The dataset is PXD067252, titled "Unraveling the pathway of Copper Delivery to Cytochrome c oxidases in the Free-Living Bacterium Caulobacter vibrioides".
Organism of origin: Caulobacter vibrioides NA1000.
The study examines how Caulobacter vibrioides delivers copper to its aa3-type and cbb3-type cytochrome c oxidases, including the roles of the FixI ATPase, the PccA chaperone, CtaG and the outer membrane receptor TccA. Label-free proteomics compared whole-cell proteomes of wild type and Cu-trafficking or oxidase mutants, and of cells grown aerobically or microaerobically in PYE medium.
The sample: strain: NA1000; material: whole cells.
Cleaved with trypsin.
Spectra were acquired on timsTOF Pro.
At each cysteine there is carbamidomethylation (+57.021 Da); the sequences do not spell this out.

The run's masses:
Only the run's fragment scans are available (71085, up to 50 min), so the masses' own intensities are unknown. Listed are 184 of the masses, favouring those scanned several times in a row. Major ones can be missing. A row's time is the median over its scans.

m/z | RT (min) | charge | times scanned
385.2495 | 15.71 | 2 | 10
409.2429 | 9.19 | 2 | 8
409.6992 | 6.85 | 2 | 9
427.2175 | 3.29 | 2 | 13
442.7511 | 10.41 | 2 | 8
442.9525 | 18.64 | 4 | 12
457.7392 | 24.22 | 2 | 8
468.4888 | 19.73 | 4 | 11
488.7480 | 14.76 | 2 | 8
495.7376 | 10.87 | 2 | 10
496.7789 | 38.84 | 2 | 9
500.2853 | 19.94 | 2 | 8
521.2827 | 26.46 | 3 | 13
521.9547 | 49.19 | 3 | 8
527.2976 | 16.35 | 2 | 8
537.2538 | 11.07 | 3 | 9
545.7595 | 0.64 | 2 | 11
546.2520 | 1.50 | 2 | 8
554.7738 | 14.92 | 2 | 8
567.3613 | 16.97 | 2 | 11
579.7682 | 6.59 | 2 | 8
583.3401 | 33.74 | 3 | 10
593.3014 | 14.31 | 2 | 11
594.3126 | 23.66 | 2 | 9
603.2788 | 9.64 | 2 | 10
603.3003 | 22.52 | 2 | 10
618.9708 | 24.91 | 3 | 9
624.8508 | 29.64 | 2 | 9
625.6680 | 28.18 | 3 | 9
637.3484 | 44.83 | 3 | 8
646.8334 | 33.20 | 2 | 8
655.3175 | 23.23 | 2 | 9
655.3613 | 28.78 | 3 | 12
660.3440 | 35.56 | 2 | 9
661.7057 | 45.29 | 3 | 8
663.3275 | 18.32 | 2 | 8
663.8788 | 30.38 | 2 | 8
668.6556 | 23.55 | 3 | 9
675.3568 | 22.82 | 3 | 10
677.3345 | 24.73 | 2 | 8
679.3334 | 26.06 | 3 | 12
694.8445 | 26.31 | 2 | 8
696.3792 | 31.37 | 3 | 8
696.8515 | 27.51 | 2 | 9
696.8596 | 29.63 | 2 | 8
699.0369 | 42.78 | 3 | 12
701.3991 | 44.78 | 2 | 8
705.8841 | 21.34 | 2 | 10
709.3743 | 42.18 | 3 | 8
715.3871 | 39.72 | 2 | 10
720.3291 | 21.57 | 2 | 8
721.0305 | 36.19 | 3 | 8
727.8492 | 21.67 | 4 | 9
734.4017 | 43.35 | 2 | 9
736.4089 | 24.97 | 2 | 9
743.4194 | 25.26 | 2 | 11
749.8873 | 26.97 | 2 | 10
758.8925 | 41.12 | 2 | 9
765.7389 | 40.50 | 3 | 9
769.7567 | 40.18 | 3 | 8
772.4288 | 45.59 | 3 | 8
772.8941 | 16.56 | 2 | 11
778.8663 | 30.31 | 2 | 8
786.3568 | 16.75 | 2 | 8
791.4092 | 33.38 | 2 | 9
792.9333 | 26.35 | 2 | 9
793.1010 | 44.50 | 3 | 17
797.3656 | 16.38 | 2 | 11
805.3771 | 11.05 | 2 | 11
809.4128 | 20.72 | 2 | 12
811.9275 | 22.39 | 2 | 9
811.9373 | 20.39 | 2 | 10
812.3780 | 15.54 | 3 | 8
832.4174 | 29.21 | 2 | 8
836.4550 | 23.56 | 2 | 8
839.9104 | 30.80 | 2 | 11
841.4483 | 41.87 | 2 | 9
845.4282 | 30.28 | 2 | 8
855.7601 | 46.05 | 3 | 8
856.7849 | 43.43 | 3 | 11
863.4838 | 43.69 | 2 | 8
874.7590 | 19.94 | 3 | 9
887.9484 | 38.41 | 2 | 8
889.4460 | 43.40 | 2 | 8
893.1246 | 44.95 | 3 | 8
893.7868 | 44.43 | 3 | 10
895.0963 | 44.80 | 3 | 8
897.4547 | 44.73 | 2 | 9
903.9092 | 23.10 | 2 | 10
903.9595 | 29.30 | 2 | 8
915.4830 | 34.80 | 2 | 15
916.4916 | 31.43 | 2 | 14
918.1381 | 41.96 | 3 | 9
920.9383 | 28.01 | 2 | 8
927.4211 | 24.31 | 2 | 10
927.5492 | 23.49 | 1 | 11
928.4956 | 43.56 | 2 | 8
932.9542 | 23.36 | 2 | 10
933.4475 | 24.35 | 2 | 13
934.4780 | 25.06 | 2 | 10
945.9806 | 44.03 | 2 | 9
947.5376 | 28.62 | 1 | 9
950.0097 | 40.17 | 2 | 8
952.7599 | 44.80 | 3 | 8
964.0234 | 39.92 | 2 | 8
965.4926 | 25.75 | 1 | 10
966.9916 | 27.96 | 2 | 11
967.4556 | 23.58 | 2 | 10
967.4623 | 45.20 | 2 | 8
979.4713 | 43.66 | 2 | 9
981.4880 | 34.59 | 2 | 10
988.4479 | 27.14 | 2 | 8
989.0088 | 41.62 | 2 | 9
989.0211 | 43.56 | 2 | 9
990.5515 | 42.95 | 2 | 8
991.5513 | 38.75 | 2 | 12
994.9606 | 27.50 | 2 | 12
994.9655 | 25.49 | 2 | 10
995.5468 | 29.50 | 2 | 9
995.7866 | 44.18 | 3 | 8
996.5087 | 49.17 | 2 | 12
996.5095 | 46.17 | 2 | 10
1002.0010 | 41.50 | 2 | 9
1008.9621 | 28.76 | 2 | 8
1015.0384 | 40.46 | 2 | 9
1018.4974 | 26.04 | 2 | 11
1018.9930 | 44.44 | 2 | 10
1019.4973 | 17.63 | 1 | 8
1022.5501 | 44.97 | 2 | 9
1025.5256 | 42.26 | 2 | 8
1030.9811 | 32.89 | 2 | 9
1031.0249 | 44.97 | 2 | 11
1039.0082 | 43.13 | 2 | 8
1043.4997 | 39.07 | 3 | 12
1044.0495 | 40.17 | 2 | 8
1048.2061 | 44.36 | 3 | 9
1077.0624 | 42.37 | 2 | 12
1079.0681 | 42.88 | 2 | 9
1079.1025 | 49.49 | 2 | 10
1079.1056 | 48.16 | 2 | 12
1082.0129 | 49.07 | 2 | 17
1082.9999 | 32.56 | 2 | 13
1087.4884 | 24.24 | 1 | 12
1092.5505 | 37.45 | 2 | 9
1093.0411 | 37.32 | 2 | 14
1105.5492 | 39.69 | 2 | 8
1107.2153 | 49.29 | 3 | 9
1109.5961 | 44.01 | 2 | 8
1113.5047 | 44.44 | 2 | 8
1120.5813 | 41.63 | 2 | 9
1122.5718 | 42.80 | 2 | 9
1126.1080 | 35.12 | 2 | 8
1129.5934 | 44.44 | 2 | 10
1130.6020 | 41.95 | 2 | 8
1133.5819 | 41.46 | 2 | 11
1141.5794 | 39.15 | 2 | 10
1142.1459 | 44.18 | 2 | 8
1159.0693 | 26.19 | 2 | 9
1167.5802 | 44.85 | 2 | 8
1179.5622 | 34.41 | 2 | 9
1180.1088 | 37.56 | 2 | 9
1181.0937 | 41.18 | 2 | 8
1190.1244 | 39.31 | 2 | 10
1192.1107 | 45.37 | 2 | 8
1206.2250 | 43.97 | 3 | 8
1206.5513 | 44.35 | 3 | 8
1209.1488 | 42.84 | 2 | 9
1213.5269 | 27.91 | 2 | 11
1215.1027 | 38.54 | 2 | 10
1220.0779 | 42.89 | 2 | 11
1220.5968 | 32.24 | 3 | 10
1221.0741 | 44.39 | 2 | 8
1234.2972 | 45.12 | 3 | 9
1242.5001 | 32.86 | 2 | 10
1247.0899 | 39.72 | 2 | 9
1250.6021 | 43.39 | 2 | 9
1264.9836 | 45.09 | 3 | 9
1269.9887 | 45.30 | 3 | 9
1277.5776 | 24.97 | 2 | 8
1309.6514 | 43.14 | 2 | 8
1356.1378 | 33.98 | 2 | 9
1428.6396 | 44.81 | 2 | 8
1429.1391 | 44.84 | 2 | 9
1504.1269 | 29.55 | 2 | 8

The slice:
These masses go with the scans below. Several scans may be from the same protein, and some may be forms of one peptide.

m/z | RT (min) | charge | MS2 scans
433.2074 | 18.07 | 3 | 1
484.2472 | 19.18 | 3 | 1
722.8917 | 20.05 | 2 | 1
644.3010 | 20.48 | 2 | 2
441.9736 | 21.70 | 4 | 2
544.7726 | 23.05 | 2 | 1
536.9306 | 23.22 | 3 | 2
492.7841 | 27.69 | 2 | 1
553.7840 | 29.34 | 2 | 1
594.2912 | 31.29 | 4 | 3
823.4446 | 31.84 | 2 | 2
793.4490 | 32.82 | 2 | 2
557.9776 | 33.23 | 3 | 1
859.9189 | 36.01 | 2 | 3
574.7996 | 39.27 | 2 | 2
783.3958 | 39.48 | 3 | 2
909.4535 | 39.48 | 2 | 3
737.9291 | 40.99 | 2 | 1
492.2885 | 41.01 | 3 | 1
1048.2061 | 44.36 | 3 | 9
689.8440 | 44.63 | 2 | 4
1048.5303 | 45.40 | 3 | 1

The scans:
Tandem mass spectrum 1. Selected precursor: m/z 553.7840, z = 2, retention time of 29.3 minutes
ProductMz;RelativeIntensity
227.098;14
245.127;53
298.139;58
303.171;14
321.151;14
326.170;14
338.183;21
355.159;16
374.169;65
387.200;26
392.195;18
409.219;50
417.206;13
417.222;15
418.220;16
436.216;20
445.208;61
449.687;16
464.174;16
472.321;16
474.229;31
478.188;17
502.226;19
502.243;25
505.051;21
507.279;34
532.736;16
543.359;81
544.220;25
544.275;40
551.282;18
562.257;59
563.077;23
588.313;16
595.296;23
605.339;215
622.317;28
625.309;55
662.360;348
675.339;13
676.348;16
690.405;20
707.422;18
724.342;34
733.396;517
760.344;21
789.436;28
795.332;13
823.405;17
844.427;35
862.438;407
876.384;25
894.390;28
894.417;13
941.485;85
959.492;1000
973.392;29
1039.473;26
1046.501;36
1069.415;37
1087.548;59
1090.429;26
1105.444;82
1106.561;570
Peak annotations: 338.183 y2 +YR, 409.219 y3 +A, 605.339 y5 +PV, 303.171 y5++, 662.360 y6 +G, 733.396 y7 +A, 862.438 y8 +E, 959.492 y9 +P, 245.127 b2 +FP, 374.169 b3 +E, 445.208 b4 +A, 502.226 b5 +G, 321.151 y2-NH3, 392.195 y3-NH3, 588.313 y5-NH3, 844.427 y8-H2O, 941.485 y9-H2O, 1106.561 precursor, 298.139 internal-PEA, 355.159 internal-PEAG, 551.282 internal-PEAGPV
Top candidate: FPEAGPVAYR (0.99)

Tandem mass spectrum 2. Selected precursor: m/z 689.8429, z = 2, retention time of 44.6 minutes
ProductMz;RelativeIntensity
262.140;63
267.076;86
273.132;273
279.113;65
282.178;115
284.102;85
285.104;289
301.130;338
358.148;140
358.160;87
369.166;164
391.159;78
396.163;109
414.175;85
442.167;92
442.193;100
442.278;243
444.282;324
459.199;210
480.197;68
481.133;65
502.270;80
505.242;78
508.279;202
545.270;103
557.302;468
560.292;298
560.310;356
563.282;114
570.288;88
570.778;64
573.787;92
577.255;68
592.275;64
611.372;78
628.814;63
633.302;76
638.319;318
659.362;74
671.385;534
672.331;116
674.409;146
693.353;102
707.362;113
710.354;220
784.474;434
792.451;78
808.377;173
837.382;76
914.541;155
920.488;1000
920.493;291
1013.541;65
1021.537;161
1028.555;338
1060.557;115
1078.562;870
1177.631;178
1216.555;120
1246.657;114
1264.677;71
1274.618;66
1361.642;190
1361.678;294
Peak annotations: 262.140 y2 +DK, 508.279 y4 +FV, 710.354 y6 +AM, 920.493 y8 +PL, 1021.537 y9 +T, 1078.562 y10 +G, 301.130 b2 +NW, 358.148 b3 +G, 459.199 b4 +T, 502.270 y9-H2O++, 1060.557 y10-H2O, 284.102 b2-NH3, 273.132 a2, 560.292 internal-PLAMF, 659.362 internal-PLAMFV
Top candidate: NWGTPLAMFVDK (0.99)

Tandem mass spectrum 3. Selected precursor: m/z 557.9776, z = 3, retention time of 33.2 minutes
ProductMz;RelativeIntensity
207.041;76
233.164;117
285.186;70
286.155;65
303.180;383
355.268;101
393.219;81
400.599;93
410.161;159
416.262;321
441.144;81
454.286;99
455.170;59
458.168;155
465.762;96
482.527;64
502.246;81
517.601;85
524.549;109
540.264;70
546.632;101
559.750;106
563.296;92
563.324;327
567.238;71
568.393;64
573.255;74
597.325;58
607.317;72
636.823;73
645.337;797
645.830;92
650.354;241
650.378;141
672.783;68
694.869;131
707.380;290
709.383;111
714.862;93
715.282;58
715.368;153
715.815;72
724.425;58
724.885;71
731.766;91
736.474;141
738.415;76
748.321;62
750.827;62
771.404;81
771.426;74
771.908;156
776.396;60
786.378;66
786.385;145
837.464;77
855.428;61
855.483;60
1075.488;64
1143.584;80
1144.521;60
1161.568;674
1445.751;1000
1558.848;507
Peak annotations: 303.180 y2 +QR, 416.262 y3 +L, 563.324 y4 +F, 650.354 y5 +S, 707.380 y6 +G, 1161.568 y11, 645.337 y12++ +K, 694.869 y13++ +V, 1445.751 y14 +G, 1558.848 y15 +L, 736.474 b8, 286.155 y2-NH3, 1144.521 y11-NH3, 636.823 y12-NH3++, 714.862 y14-NH3++, 771.404 y15-NH3++, 715.368 y14-NH3++ iso1
Top candidate: LLGVKPAGDNGSFLQR (0.99)

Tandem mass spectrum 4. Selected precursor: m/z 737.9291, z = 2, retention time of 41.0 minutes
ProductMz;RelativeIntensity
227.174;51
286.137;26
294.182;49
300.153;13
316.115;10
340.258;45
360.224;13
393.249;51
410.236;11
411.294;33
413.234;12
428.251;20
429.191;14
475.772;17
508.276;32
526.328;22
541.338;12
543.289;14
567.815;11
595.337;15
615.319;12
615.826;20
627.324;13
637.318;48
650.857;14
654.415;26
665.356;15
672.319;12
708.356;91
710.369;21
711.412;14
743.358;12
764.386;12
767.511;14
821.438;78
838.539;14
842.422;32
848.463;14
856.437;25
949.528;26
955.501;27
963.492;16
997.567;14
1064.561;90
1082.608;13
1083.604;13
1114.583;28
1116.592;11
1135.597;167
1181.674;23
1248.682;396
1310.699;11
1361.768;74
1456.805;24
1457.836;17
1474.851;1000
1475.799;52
Peak annotations: 294.182 y2 +FK, 393.249 y3 +V, 508.276 y4 +D, 637.318 y5 +E, 708.356 y6 +A, 821.438 y7 +L, 949.528 y8 +K, 1064.561 y9 +D, 1135.597 y10 +A, 1248.682 y11 +I, 1361.768 y12 +I, 227.174 b2 +LI, 340.258 b3 +I, 411.294 b4 +A, 526.328 b5 +D, 654.415 b6 +K, 767.511 b7 +L, 838.539 b8 +A, 1082.608 b10 +ED, 1181.674 b11 +V, 1474.851 precursor, 300.153 internal-IAD, 316.115 internal-AED, 428.251 internal-IADK, 1083.604 b10 iso1
Top candidate: LIIADKLAEDVFK (0.99)

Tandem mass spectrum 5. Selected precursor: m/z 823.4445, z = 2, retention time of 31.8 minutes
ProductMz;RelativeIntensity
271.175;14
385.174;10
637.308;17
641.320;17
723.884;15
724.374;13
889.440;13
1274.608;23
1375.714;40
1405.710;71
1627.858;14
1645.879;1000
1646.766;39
Peak annotations: 1375.714 y13, 723.884 y14++ +A, 271.175 b3 +KAA, 641.320 b7, 889.440 b9 +FT, 637.308 b13++, 1645.879 precursor
Top candidate: KAAPASDFTPSAEIIK (0.90)

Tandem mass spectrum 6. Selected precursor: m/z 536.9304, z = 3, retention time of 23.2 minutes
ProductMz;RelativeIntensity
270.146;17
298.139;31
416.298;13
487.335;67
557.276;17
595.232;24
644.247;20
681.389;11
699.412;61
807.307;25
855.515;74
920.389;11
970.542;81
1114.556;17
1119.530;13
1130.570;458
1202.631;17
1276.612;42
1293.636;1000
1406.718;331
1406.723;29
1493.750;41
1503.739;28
Peak annotations: 416.298 y3 +LKR, 487.335 y4 +A, 699.412 y6 +PD, 855.515 y7 +R, 970.542 y8 +D, 1130.570 y9 +C, 1293.636 y10 +Y, 1406.723 y11 +L, 1493.750 y12 +S, 557.276 y9-NH3++, 1276.612 y10-NH3, 298.139 b3-H2O, 595.232 internal-YCDR
Top candidate: DSLYCDRPDALKR (0.99)

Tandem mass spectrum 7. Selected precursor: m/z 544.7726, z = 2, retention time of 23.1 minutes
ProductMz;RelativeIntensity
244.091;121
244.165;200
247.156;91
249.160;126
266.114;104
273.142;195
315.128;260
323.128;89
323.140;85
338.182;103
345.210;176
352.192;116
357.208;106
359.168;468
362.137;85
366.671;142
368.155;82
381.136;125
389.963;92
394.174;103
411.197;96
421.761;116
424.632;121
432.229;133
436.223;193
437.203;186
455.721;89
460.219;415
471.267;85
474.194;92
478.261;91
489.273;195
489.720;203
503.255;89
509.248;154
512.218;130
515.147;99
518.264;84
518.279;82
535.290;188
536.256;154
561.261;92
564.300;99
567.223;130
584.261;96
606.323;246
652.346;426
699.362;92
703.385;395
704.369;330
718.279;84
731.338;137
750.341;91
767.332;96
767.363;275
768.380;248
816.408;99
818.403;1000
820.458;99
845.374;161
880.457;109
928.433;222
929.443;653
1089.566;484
Peak annotations: 489.273 y5, 652.346 y6 +Y, 767.363 y7 +D, 880.457 y8 +I, 437.203 b4, 471.267 y5-H2O, 750.341 y7-NH3, 536.256 precursor-NH3++
Top candidate: [Gln->pyro-Glu]-QPIDYTAAAR (0.90)

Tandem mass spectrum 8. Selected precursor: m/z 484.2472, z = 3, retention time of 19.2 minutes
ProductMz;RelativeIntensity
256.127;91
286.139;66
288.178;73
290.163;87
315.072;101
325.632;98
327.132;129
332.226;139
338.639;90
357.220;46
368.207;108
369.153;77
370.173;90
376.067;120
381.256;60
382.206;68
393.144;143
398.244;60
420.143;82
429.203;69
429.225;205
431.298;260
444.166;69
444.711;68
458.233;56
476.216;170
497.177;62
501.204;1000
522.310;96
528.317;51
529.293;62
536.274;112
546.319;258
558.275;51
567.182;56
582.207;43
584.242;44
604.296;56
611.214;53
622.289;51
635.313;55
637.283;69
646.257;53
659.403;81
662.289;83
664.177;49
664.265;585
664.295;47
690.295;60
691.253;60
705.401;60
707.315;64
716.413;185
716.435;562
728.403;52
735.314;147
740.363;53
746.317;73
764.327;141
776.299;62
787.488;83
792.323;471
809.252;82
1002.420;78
Peak annotations: 332.226 y3 +KGK, 431.298 y4 +V, 546.319 y5 +D, 659.403 y6 +L, 716.435 y7 +G, 501.204 b4, 664.265 b5 +Y, 735.314 b6 +A, 792.323 b7 +G, 528.317 y5-H2O, 529.293 y5-NH3, 369.153 b3-NH3, 646.257 b5-H2O, 1002.420 b9-H2O, 764.327 a7, 286.139 internal-GLD
Top candidate: NRDDYAGLDVKGK (0.99)

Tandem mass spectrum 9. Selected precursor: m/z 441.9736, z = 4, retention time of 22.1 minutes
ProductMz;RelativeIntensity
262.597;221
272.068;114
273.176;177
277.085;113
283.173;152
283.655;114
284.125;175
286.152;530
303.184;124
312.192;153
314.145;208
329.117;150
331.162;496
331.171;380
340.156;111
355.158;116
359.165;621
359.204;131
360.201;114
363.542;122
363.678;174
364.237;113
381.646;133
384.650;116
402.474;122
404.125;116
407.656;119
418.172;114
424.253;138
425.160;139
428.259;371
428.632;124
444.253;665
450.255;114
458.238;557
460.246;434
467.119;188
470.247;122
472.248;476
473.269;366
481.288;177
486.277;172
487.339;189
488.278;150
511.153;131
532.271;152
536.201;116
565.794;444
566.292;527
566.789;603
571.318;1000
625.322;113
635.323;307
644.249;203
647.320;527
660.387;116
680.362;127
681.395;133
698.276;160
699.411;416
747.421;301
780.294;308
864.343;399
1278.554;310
Peak annotations: 487.339 y4, 699.411 y6 +PD, 428.259 y7++ +R, 565.794 y9++ +CD, 647.320 y10++ +Y, 359.165 b3 +RDS, 472.248 b4 +L, 635.323 b5 +Y, 1278.554 b10, 681.395 y6-H2O, 331.171 a3, 444.253 a4, 284.125 internal-PDA, 566.292 y9++ iso1, 566.789 y9++ iso2
Top candidate: RDSLYCDRPDALKR (0.90)

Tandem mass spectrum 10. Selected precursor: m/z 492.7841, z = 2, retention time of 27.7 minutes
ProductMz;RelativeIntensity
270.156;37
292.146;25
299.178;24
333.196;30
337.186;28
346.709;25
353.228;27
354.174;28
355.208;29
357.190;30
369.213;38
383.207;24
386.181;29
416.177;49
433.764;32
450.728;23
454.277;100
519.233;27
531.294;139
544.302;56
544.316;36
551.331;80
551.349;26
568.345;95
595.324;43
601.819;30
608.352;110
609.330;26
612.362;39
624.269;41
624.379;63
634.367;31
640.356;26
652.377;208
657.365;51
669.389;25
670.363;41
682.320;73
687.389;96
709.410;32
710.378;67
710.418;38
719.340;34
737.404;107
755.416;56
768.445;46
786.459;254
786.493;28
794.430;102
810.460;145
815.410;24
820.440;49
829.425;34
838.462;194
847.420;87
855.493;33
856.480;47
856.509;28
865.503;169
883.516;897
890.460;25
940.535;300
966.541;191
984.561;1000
Peak annotations: 333.196 y2 +WK, 531.294 y4 +PT, 687.389 y5 +R, 786.459 y6 +V, 883.516 y7 +P, 454.277 b4, 551.331 b5 +P, 652.377 b6 +T, 838.462 b7 +W, 669.389 y5-H2O, 670.363 y5-NH3, 768.445 y6-H2O, 865.503 y7-H2O, 634.367 b6-H2O, 820.440 b7-H2O, 624.379 a6, 810.460 a7, 984.561 precursor, 353.228 internal-PVR, 355.208 internal-RPT
Top candidate: TPVRPTWK (0.99)

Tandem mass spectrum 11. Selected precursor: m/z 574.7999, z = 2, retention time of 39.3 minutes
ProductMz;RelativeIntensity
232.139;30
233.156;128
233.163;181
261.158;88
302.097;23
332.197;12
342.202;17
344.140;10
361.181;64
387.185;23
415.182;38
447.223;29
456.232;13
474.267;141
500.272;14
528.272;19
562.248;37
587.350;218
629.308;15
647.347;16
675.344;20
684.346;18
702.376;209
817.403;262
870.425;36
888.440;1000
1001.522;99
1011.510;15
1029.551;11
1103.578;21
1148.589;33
Peak annotations: 232.139 y2 +GR, 361.181 y3 +E, 474.267 y4 +L, 587.350 y5 +L, 702.376 y6 +D, 817.403 y7 +D, 888.440 y8 +A, 1001.522 y9 +L, 261.158 b2 +FL, 332.197 b3 +A, 447.223 b4 +D, 562.248 b5 +D, 870.425 y8-H2O, 233.163 a2, 1148.589 precursor, 302.097 internal-ADD, 342.202 internal-DLL, 415.182 internal-LADD
Top candidate: FLADDLLEGR (0.99)

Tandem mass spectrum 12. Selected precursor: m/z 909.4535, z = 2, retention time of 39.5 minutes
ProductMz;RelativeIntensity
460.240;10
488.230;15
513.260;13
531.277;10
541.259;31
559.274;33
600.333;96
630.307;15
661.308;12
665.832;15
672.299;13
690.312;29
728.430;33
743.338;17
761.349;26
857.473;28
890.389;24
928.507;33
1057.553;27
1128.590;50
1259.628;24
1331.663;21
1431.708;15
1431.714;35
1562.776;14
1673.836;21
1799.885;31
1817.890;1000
Peak annotations: 600.333 y6, 728.430 y7 +K, 857.473 y8 +E, 928.507 y9 +A, 1057.553 y10 +E, 1128.590 y11 +A, 1259.628 y12 +M, 665.832 y13++ +A, 1431.714 y14 +T, 1673.836 y16 +LE, 488.230 b5, 559.274 b6 +A, 690.312 b7 +M, 761.349 b8 +A, 890.389 b9 +E, 541.259 b6-H2O, 672.299 b7-H2O, 743.338 b8-H2O, 460.240 a5, 531.277 a6, 1817.890 precursor
Top candidate: GSLETAMAEAEKPEGAVK (0.99)

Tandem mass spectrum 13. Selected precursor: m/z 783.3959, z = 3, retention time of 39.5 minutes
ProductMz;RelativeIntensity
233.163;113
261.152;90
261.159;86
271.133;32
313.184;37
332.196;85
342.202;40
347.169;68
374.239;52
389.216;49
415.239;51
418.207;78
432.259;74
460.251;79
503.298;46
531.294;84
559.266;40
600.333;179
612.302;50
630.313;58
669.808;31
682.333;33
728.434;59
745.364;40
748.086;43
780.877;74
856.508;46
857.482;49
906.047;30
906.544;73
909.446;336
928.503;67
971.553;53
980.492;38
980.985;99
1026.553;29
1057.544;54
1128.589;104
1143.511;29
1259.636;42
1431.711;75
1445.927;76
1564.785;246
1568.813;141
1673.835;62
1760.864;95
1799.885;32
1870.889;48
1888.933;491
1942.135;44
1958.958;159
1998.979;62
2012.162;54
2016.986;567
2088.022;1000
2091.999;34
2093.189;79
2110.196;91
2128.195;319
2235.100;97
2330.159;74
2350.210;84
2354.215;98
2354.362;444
Relative to scan 12, this peptide measures about 530.27 Da heavier. Shared peaks include that scan's y7, y8, y9, y10, y11, y12, y14 and y16.
Peak annotations: 374.239 y4, 600.333 y6 +PE, 728.434 y7 +K, 857.482 y8 +E, 928.503 y9 +A, 1057.544 y10 +E, 1128.589 y11 +A, 1259.636 y12 +M, 630.313 y12++, 1431.711 y14 +TA, 780.877 y15++ +E, 1673.835 y16 +L, 1760.864 y17 +S, 909.446 y18++ +G, 1888.933 y19 +A, 980.492 y20++ +A, 2016.986 y21 +G, 2088.022 y22 +A, 2235.100 y23 +F, 261.159 b2 +LF, 332.196 b3 +A, 389.216 b4 +G, 460.251 b5 +A, 531.294 b6 +A, 1799.885 y18-H2O, 1870.889 y19-H2O, 1998.979 y21-H2O, 233.163 a2, 432.259 a5, 503.298 a6, 347.169 internal-FAGA
Top candidate: LFAGAAGSLETAMAEAEKPEGAVK (0.99)

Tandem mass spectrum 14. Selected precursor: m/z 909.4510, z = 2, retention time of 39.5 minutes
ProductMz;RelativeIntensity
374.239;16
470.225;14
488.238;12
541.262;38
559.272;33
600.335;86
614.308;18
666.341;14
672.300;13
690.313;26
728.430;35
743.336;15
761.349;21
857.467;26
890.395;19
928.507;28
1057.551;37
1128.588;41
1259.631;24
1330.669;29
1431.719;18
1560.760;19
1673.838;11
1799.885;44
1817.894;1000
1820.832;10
Same precursor as scan 12 and at about the same time. Shared peaks include that scan's y7, y8, y9, y10, y11, y12, y14 and y16.
Peak annotations: 374.239 y4, 600.335 y6 +PE, 728.430 y7 +K, 857.467 y8 +E, 928.507 y9 +A, 1057.551 y10 +E, 1128.588 y11 +A, 1259.631 y12 +M, 1330.669 y13 +A, 1431.719 y14 +T, 1560.760 y15 +E, 1673.838 y16 +L, 488.238 b5, 559.272 b6 +A, 690.313 b7 +M, 761.349 b8 +A, 890.395 b9 +E, 470.225 b5-H2O, 541.262 b6-H2O, 672.300 b7-H2O, 743.336 b8-H2O, 1817.894 precursor
Top candidate: GSLETAMAEAEKPEGAVK (0.99)

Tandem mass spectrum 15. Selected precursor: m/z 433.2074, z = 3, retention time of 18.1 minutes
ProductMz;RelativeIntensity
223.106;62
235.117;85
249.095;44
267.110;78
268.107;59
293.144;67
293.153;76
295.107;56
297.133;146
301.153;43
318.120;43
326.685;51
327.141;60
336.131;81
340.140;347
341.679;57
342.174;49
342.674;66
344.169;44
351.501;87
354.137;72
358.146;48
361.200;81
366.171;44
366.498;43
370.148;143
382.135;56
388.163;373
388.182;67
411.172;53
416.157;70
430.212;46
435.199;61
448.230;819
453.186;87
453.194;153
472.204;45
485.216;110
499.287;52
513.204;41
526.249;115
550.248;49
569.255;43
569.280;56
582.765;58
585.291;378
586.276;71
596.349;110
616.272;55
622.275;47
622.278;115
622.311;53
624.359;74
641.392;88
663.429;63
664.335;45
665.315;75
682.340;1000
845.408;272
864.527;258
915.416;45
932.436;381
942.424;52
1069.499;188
Peak annotations: 361.200 y2 +WR, 448.230 y3 +S, 585.291 y4 +H, 293.144 y4++, 682.340 y5 +P, 341.679 y5++, 845.408 y6 +Y, 932.436 y7 +S, 1069.499 y8 +H, 366.171 b3 +VEH, 616.272 b5 +SY, 344.169 y2-NH3, 430.212 y3-H2O, 664.335 y5-H2O, 665.315 y5-NH3, 915.416 y7-NH3, 526.249 y8-H2O++, 435.199 b4-H2O, 235.117 internal-PH, 267.110 internal-EH, 370.148 internal-HSY-H2O, 388.163 internal-HSY, 485.216 internal-HSYP
Top candidate: VEHSYPHSWR (0.99)

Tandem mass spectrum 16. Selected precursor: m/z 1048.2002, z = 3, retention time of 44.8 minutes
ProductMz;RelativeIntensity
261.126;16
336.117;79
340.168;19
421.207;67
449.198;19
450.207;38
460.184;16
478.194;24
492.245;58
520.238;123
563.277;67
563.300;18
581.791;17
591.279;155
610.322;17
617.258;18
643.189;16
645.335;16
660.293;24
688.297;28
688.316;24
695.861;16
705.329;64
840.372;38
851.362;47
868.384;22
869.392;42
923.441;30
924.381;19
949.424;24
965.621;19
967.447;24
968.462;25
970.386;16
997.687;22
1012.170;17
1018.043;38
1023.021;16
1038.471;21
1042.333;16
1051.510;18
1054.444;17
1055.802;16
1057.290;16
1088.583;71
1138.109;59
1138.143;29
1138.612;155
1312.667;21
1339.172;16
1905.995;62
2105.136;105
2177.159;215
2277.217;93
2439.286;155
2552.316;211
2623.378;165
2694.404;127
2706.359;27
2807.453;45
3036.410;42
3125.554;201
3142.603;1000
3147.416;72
Peak annotations: 645.335 y12++, 1905.995 y18, 2105.136 y20 +AQ, 1088.583 y21++ +A, 1138.109 y22++ +V, 2552.316 y24 +NY, 2623.378 y25 +A, 2694.404 y26 +A, 2807.453 y27 +I, 336.117 b3 +GYD, 449.198 b4 +I, 520.238 b5 +A, 591.279 b6 +A, 705.329 b7 +N, 868.384 b8 +Y, 967.447 b9 +V, 1038.471 b10 +A, 1339.172 y26-NH3++, 688.297 b7-NH3, 851.362 b8-NH3, 949.424 b9-H2O, 421.207 a4, 492.245 a5, 563.277 a6, 3142.603 precursor, 1138.612 y22++ iso1
Top candidate: GYDIAANYVAAQYALLGVKPAGDNGSFLQR (0.90)

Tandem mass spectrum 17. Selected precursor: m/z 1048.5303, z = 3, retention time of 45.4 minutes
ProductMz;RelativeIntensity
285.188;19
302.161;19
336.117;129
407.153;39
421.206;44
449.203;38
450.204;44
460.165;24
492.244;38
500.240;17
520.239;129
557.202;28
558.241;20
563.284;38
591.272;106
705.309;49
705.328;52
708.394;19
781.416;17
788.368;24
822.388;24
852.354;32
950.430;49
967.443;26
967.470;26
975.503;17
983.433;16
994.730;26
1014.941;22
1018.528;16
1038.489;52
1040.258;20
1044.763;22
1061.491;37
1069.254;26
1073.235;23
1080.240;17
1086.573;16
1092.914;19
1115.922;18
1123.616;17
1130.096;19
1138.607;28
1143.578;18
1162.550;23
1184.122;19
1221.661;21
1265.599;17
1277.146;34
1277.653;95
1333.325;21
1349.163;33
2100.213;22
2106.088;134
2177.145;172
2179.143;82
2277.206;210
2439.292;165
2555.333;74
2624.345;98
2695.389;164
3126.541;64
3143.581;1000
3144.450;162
Against scan 16, this peptide measures about 0.99 Da heavier. Recurring here: that scan's b3, b4, b5, b6, b7, b9 and b10. Shifted by that mass, divided by the ion's charge: scan 16's y20 to 2106.088, y22++ to 1138.607, y25 to 2624.345, y26 to 2695.389.
Peak annotations: 1162.550 y11, 2106.088 y20, 2177.145 y21 +A, 1138.607 y22++ +V, 2439.292 y23 +Y, 1277.146 y24++ +N, 2624.345 y25 +A, 2695.389 y26 +A, 336.117 b3 +GYD, 449.203 b4 +I, 520.239 b5 +A, 591.272 b6 +A, 705.328 b7 +N, 967.443 b9 +YV, 1038.489 b10 +A, 1130.096 y22-NH3++, 950.430 b9-NH3, 421.206 a4, 492.244 a5, 563.284 a6, 3143.581 precursor, 407.153 internal-N[Deamidated]GSF, 1277.653 y24++ iso1
Top candidate: GYDIAANYVAAQYALLGVKPAGDN[Deamidated]GSFLQR (0.70); else GYDIAANYVAAQYALLGVKPAGDNGSFLQ[Deamidated]R (0.05)
Too few site-determining ions to place the modification firmly.

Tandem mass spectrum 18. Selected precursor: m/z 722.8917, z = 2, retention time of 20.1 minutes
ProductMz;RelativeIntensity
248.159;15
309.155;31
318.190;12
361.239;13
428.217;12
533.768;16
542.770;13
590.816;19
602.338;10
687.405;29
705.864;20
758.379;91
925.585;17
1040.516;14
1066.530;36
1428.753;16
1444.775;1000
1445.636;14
Peak annotations: 248.159 y2 +TK, 361.239 y3 +I, 687.405 y6 +PQT, 758.379 b7, 428.217 b8++ +P, 542.770 b10++ +QT, 1066.530 b10-H2O, 533.768 b10-H2O++, 1444.775 precursor
Top candidate: SRGNTIEPQTITK (0.90)

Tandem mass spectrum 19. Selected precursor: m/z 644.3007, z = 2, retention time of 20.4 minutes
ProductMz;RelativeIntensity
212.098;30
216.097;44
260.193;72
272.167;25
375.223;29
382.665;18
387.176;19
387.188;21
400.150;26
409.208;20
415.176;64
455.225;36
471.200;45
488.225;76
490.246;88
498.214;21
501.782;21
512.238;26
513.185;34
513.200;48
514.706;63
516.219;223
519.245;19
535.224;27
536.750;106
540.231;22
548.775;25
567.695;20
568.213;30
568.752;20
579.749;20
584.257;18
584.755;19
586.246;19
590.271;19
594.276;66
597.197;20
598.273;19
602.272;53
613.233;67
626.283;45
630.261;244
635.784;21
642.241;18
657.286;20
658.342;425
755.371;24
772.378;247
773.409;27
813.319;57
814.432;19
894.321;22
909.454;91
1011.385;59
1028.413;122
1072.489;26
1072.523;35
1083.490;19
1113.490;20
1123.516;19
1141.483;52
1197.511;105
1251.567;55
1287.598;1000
Peak annotations: 260.193 y2 +LK, 375.223 y3 +D, 490.246 y4 +D, 658.342 y6 +PA, 772.378 y7 +N, 909.454 y8 +H, 455.225 y8++, 1072.489 y9 +Y, 536.750 y9++, 216.097 b2 +TN, 516.219 b4 +YH, 630.261 b5 +N, 1028.413 b9, 514.706 b9++, 1141.483 b10 +L, 755.371 y7-NH3, 498.214 b4-H2O, 613.233 b5-NH3, 1011.385 b9-NH3, 488.225 a4, 1113.490 a10, 635.784 precursor-NH3++, 1287.598 precursor
Top candidate: TNYHNPADDLK (0.99)

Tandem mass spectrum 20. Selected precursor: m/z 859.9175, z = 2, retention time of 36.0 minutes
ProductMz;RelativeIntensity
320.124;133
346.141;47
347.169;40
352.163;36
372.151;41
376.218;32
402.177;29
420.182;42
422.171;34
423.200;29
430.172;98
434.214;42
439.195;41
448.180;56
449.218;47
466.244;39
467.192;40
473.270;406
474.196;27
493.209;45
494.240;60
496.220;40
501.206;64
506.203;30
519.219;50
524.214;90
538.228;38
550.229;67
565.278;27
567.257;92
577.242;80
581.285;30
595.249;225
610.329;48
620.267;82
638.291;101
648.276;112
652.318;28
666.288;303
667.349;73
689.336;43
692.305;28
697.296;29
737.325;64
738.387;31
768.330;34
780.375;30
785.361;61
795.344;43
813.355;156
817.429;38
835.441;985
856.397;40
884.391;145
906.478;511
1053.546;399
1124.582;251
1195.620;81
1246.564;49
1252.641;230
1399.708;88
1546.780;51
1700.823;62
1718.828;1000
Peak annotations: 376.218 y4, 473.270 y5 +P, 610.329 y6 +H, 667.349 y7 +G, 738.387 y8 +A, 835.441 y9 +P, 906.478 y10 +A, 1053.546 y11 +F, 1124.582 y12 +A, 1195.620 y13 +A, 1252.641 y14 +G, 1399.708 y15 +F, 1546.780 y16 +F, 320.124 b3 +GDF, 467.192 b4 +F, 524.214 b5 +G, 595.249 b6 +A, 666.288 b7 +A, 813.355 b8 +F, 884.391 b9 +A, 1246.564 b13, 817.429 y9-H2O, 506.203 b5-H2O, 577.242 b6-H2O, 648.276 b7-H2O, 795.344 b8-H2O, 439.195 a4, 496.220 a5, 567.257 a6, 638.291 a7, 785.361 a8, 856.397 a9, 1718.828 precursor, 347.169 internal-FGAA, 352.163 internal-FFG, 423.200 internal-FFGA
Top candidate: GDFFGAAFAPAGHPSAAK (0.99)

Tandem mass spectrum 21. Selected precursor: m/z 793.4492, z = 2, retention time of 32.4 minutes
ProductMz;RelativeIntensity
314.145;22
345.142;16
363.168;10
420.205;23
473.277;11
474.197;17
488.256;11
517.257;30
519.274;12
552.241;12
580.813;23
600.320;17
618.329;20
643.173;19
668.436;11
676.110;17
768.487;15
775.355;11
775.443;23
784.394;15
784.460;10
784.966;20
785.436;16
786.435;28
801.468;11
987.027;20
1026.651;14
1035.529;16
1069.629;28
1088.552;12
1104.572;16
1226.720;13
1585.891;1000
Peak annotations: 420.205 y4, 517.257 y5 +P, 768.487 b8, 1069.629 b11 +LST, 1585.891 precursor
Top candidate: RGAIGVITLSTPSGEK (0.60)

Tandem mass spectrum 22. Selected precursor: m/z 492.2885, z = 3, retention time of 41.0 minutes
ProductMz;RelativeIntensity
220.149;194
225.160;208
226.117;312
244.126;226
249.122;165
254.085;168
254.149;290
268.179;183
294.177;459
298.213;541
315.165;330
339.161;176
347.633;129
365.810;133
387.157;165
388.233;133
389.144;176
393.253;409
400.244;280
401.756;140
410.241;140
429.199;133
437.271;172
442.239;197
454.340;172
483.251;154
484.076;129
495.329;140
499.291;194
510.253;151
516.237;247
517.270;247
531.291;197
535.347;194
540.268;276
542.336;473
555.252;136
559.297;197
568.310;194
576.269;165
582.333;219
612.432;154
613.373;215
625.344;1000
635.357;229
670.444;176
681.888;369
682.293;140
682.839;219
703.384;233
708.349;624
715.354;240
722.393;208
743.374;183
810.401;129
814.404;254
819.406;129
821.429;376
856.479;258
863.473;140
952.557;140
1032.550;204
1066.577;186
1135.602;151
Same neutral mass as scan 4, at another charge and at about the same time. Recurring here: scan 4's y2, y3, y6, y7 and y10.
Peak annotations: 294.177 y2 +FK, 393.253 y3 +V, 708.349 y6 +AED, 821.429 y7 +L, 1135.602 y10 +ADK, 568.310 y10++, 559.297 y10-H2O++, 582.333 b11-H2O++
Top candidate: LIIADKLAEDVFK (0.90)

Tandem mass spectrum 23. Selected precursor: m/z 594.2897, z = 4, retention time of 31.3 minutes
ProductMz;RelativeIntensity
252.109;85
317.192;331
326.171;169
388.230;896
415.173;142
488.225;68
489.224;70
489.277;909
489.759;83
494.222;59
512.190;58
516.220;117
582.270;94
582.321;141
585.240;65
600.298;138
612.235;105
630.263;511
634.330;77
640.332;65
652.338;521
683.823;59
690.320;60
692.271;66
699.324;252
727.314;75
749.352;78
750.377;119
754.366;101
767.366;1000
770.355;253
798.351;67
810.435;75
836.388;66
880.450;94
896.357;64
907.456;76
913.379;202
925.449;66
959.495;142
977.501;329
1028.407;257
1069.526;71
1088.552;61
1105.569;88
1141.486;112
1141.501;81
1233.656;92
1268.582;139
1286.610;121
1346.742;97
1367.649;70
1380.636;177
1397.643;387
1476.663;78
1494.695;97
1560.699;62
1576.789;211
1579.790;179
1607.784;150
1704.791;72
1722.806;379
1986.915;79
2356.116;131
Compared with scan 19, the neutral mass is about 1086.54 Da heavier. The peaks in common include scan 19's b4, b5, b9 and b10. Shifted by that mass: scan 19's y2 to 1346.742 (y12 here), y4 to 1576.789 (y14 here).
Peak annotations: 317.192 y3 +AAR, 388.230 y4 +A, 489.277 y5 +T, 652.338 y6 +Y, 767.366 y7 +D, 880.450 y8 +I, 977.501 y9 +P, 1105.569 y10 +Q, 1233.656 y11 +K, 1346.742 y12 +L, 1576.789 y14 +DD, 516.220 b4, 630.263 b5 +N, 727.314 b6 +P, 798.351 b7 +A, 913.379 b8 +D, 1028.407 b9 +D, 1141.486 b10 +L, 1397.643 b12 +KQ, 699.324 b12++, 1494.695 b13 +P, 1607.784 b14 +I, 1722.806 b15 +D, 1986.915 b17 +YT, 634.330 y6-H2O, 749.352 y7-H2O, 959.495 y9-H2O, 896.357 b8-NH3, 690.320 b12-H2O++, 1704.791 b15-H2O, 488.225 a4, 770.355 a7, 1579.790 a14, 252.109 internal-HN, 326.171 internal-PID, 415.173 internal-NYH, 640.332 internal-PADDLK
Top candidate: TNYHNPADDLKQPIDYTAAAR (0.99)

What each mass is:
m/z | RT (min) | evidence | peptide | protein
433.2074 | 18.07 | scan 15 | VEHSYPHSWR | ileS
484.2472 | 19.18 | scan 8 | NRDDYAGLDVKGK | Aminopeptidase (A0A0H3CBT6)
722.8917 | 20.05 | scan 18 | SRGNTIEPQTITK | ileS
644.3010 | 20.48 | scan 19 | TNYHNPADDLK | Aminopeptidase (A0A0H3CBT6)
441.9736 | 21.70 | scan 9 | RDSLYCDRPDALKR | ileS
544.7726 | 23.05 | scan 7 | [Gln->pyro-Glu]-QPIDYTAAAR | Aminopeptidase (A0A0H3CBT6)
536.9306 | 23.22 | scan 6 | DSLYCDRPDALKR | ileS
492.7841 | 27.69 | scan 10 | TPVRPTWK | Aminopeptidase (A0A0H3CBT6)
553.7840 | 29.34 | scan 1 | FPEAGPVAYR | ileS
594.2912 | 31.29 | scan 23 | TNYHNPADDLKQPIDYTAAAR | Aminopeptidase (A0A0H3CBT6)
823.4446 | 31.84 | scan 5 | KAAPASDFTPSAEIIK | Aminopeptidase (A0A0H3CBT6)
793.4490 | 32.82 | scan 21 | RGAIGVITLSTPSGEK (uncertain) | Aminopeptidase (A0A0H3CBT6), if the peptide is right
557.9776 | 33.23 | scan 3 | LLGVKPAGDNGSFLQR | Aminopeptidase (A0A0H3CBT6)
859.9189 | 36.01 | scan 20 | GDFFGAAFAPAGHPSAAK | Aminopeptidase (A0A0H3CBT6)
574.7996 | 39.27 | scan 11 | FLADDLLEGR | Aminopeptidase (A0A0H3CBT6)
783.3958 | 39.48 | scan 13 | LFAGAAGSLETAMAEAEKPEGAVK | Aminopeptidase (A0A0H3CBT6)
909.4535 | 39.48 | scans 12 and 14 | GSLETAMAEAEKPEGAVK | Aminopeptidase (A0A0H3CBT6)
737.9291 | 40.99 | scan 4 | LIIADKLAEDVFK | ileS
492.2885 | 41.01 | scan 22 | LIIADKLAEDVFK | ileS
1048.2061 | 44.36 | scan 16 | GYDIAANYVAAQYALLGVKPAGDNGSFLQR | Aminopeptidase (A0A0H3CBT6)
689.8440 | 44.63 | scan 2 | NWGTPLAMFVDK | ileS
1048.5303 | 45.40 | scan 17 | GYDIAANYVAAQYALLGVKPAGDN[Deamidated]GSFLQR (uncertain) | Aminopeptidase (A0A0H3CBT6), if the peptide is right

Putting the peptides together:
- Scans 1, 2, 4, 6, 9, 15, 18 and 22: 7 peptides of Isoleucine--tRNA ligase (ileS, Q9AAA5). These scans cover residues 291-303, 433-442, 510-521, 646-658, 772-785 and 819-828 of its 969 residues.
- Scans 3, 5, 7, 8, 10, 11, 12, 13, 14, 16, 19, 20 and 23: 12 peptides of Aminopeptidase (CCNA_02933, A0A0H3CBT6). These scans cover residues 42-57, 62-71, 77-106, 168-180, 274-297, 510-530, 545-552 and 554-571 of its 571 residues. Scans 17 and 21 may belong here too.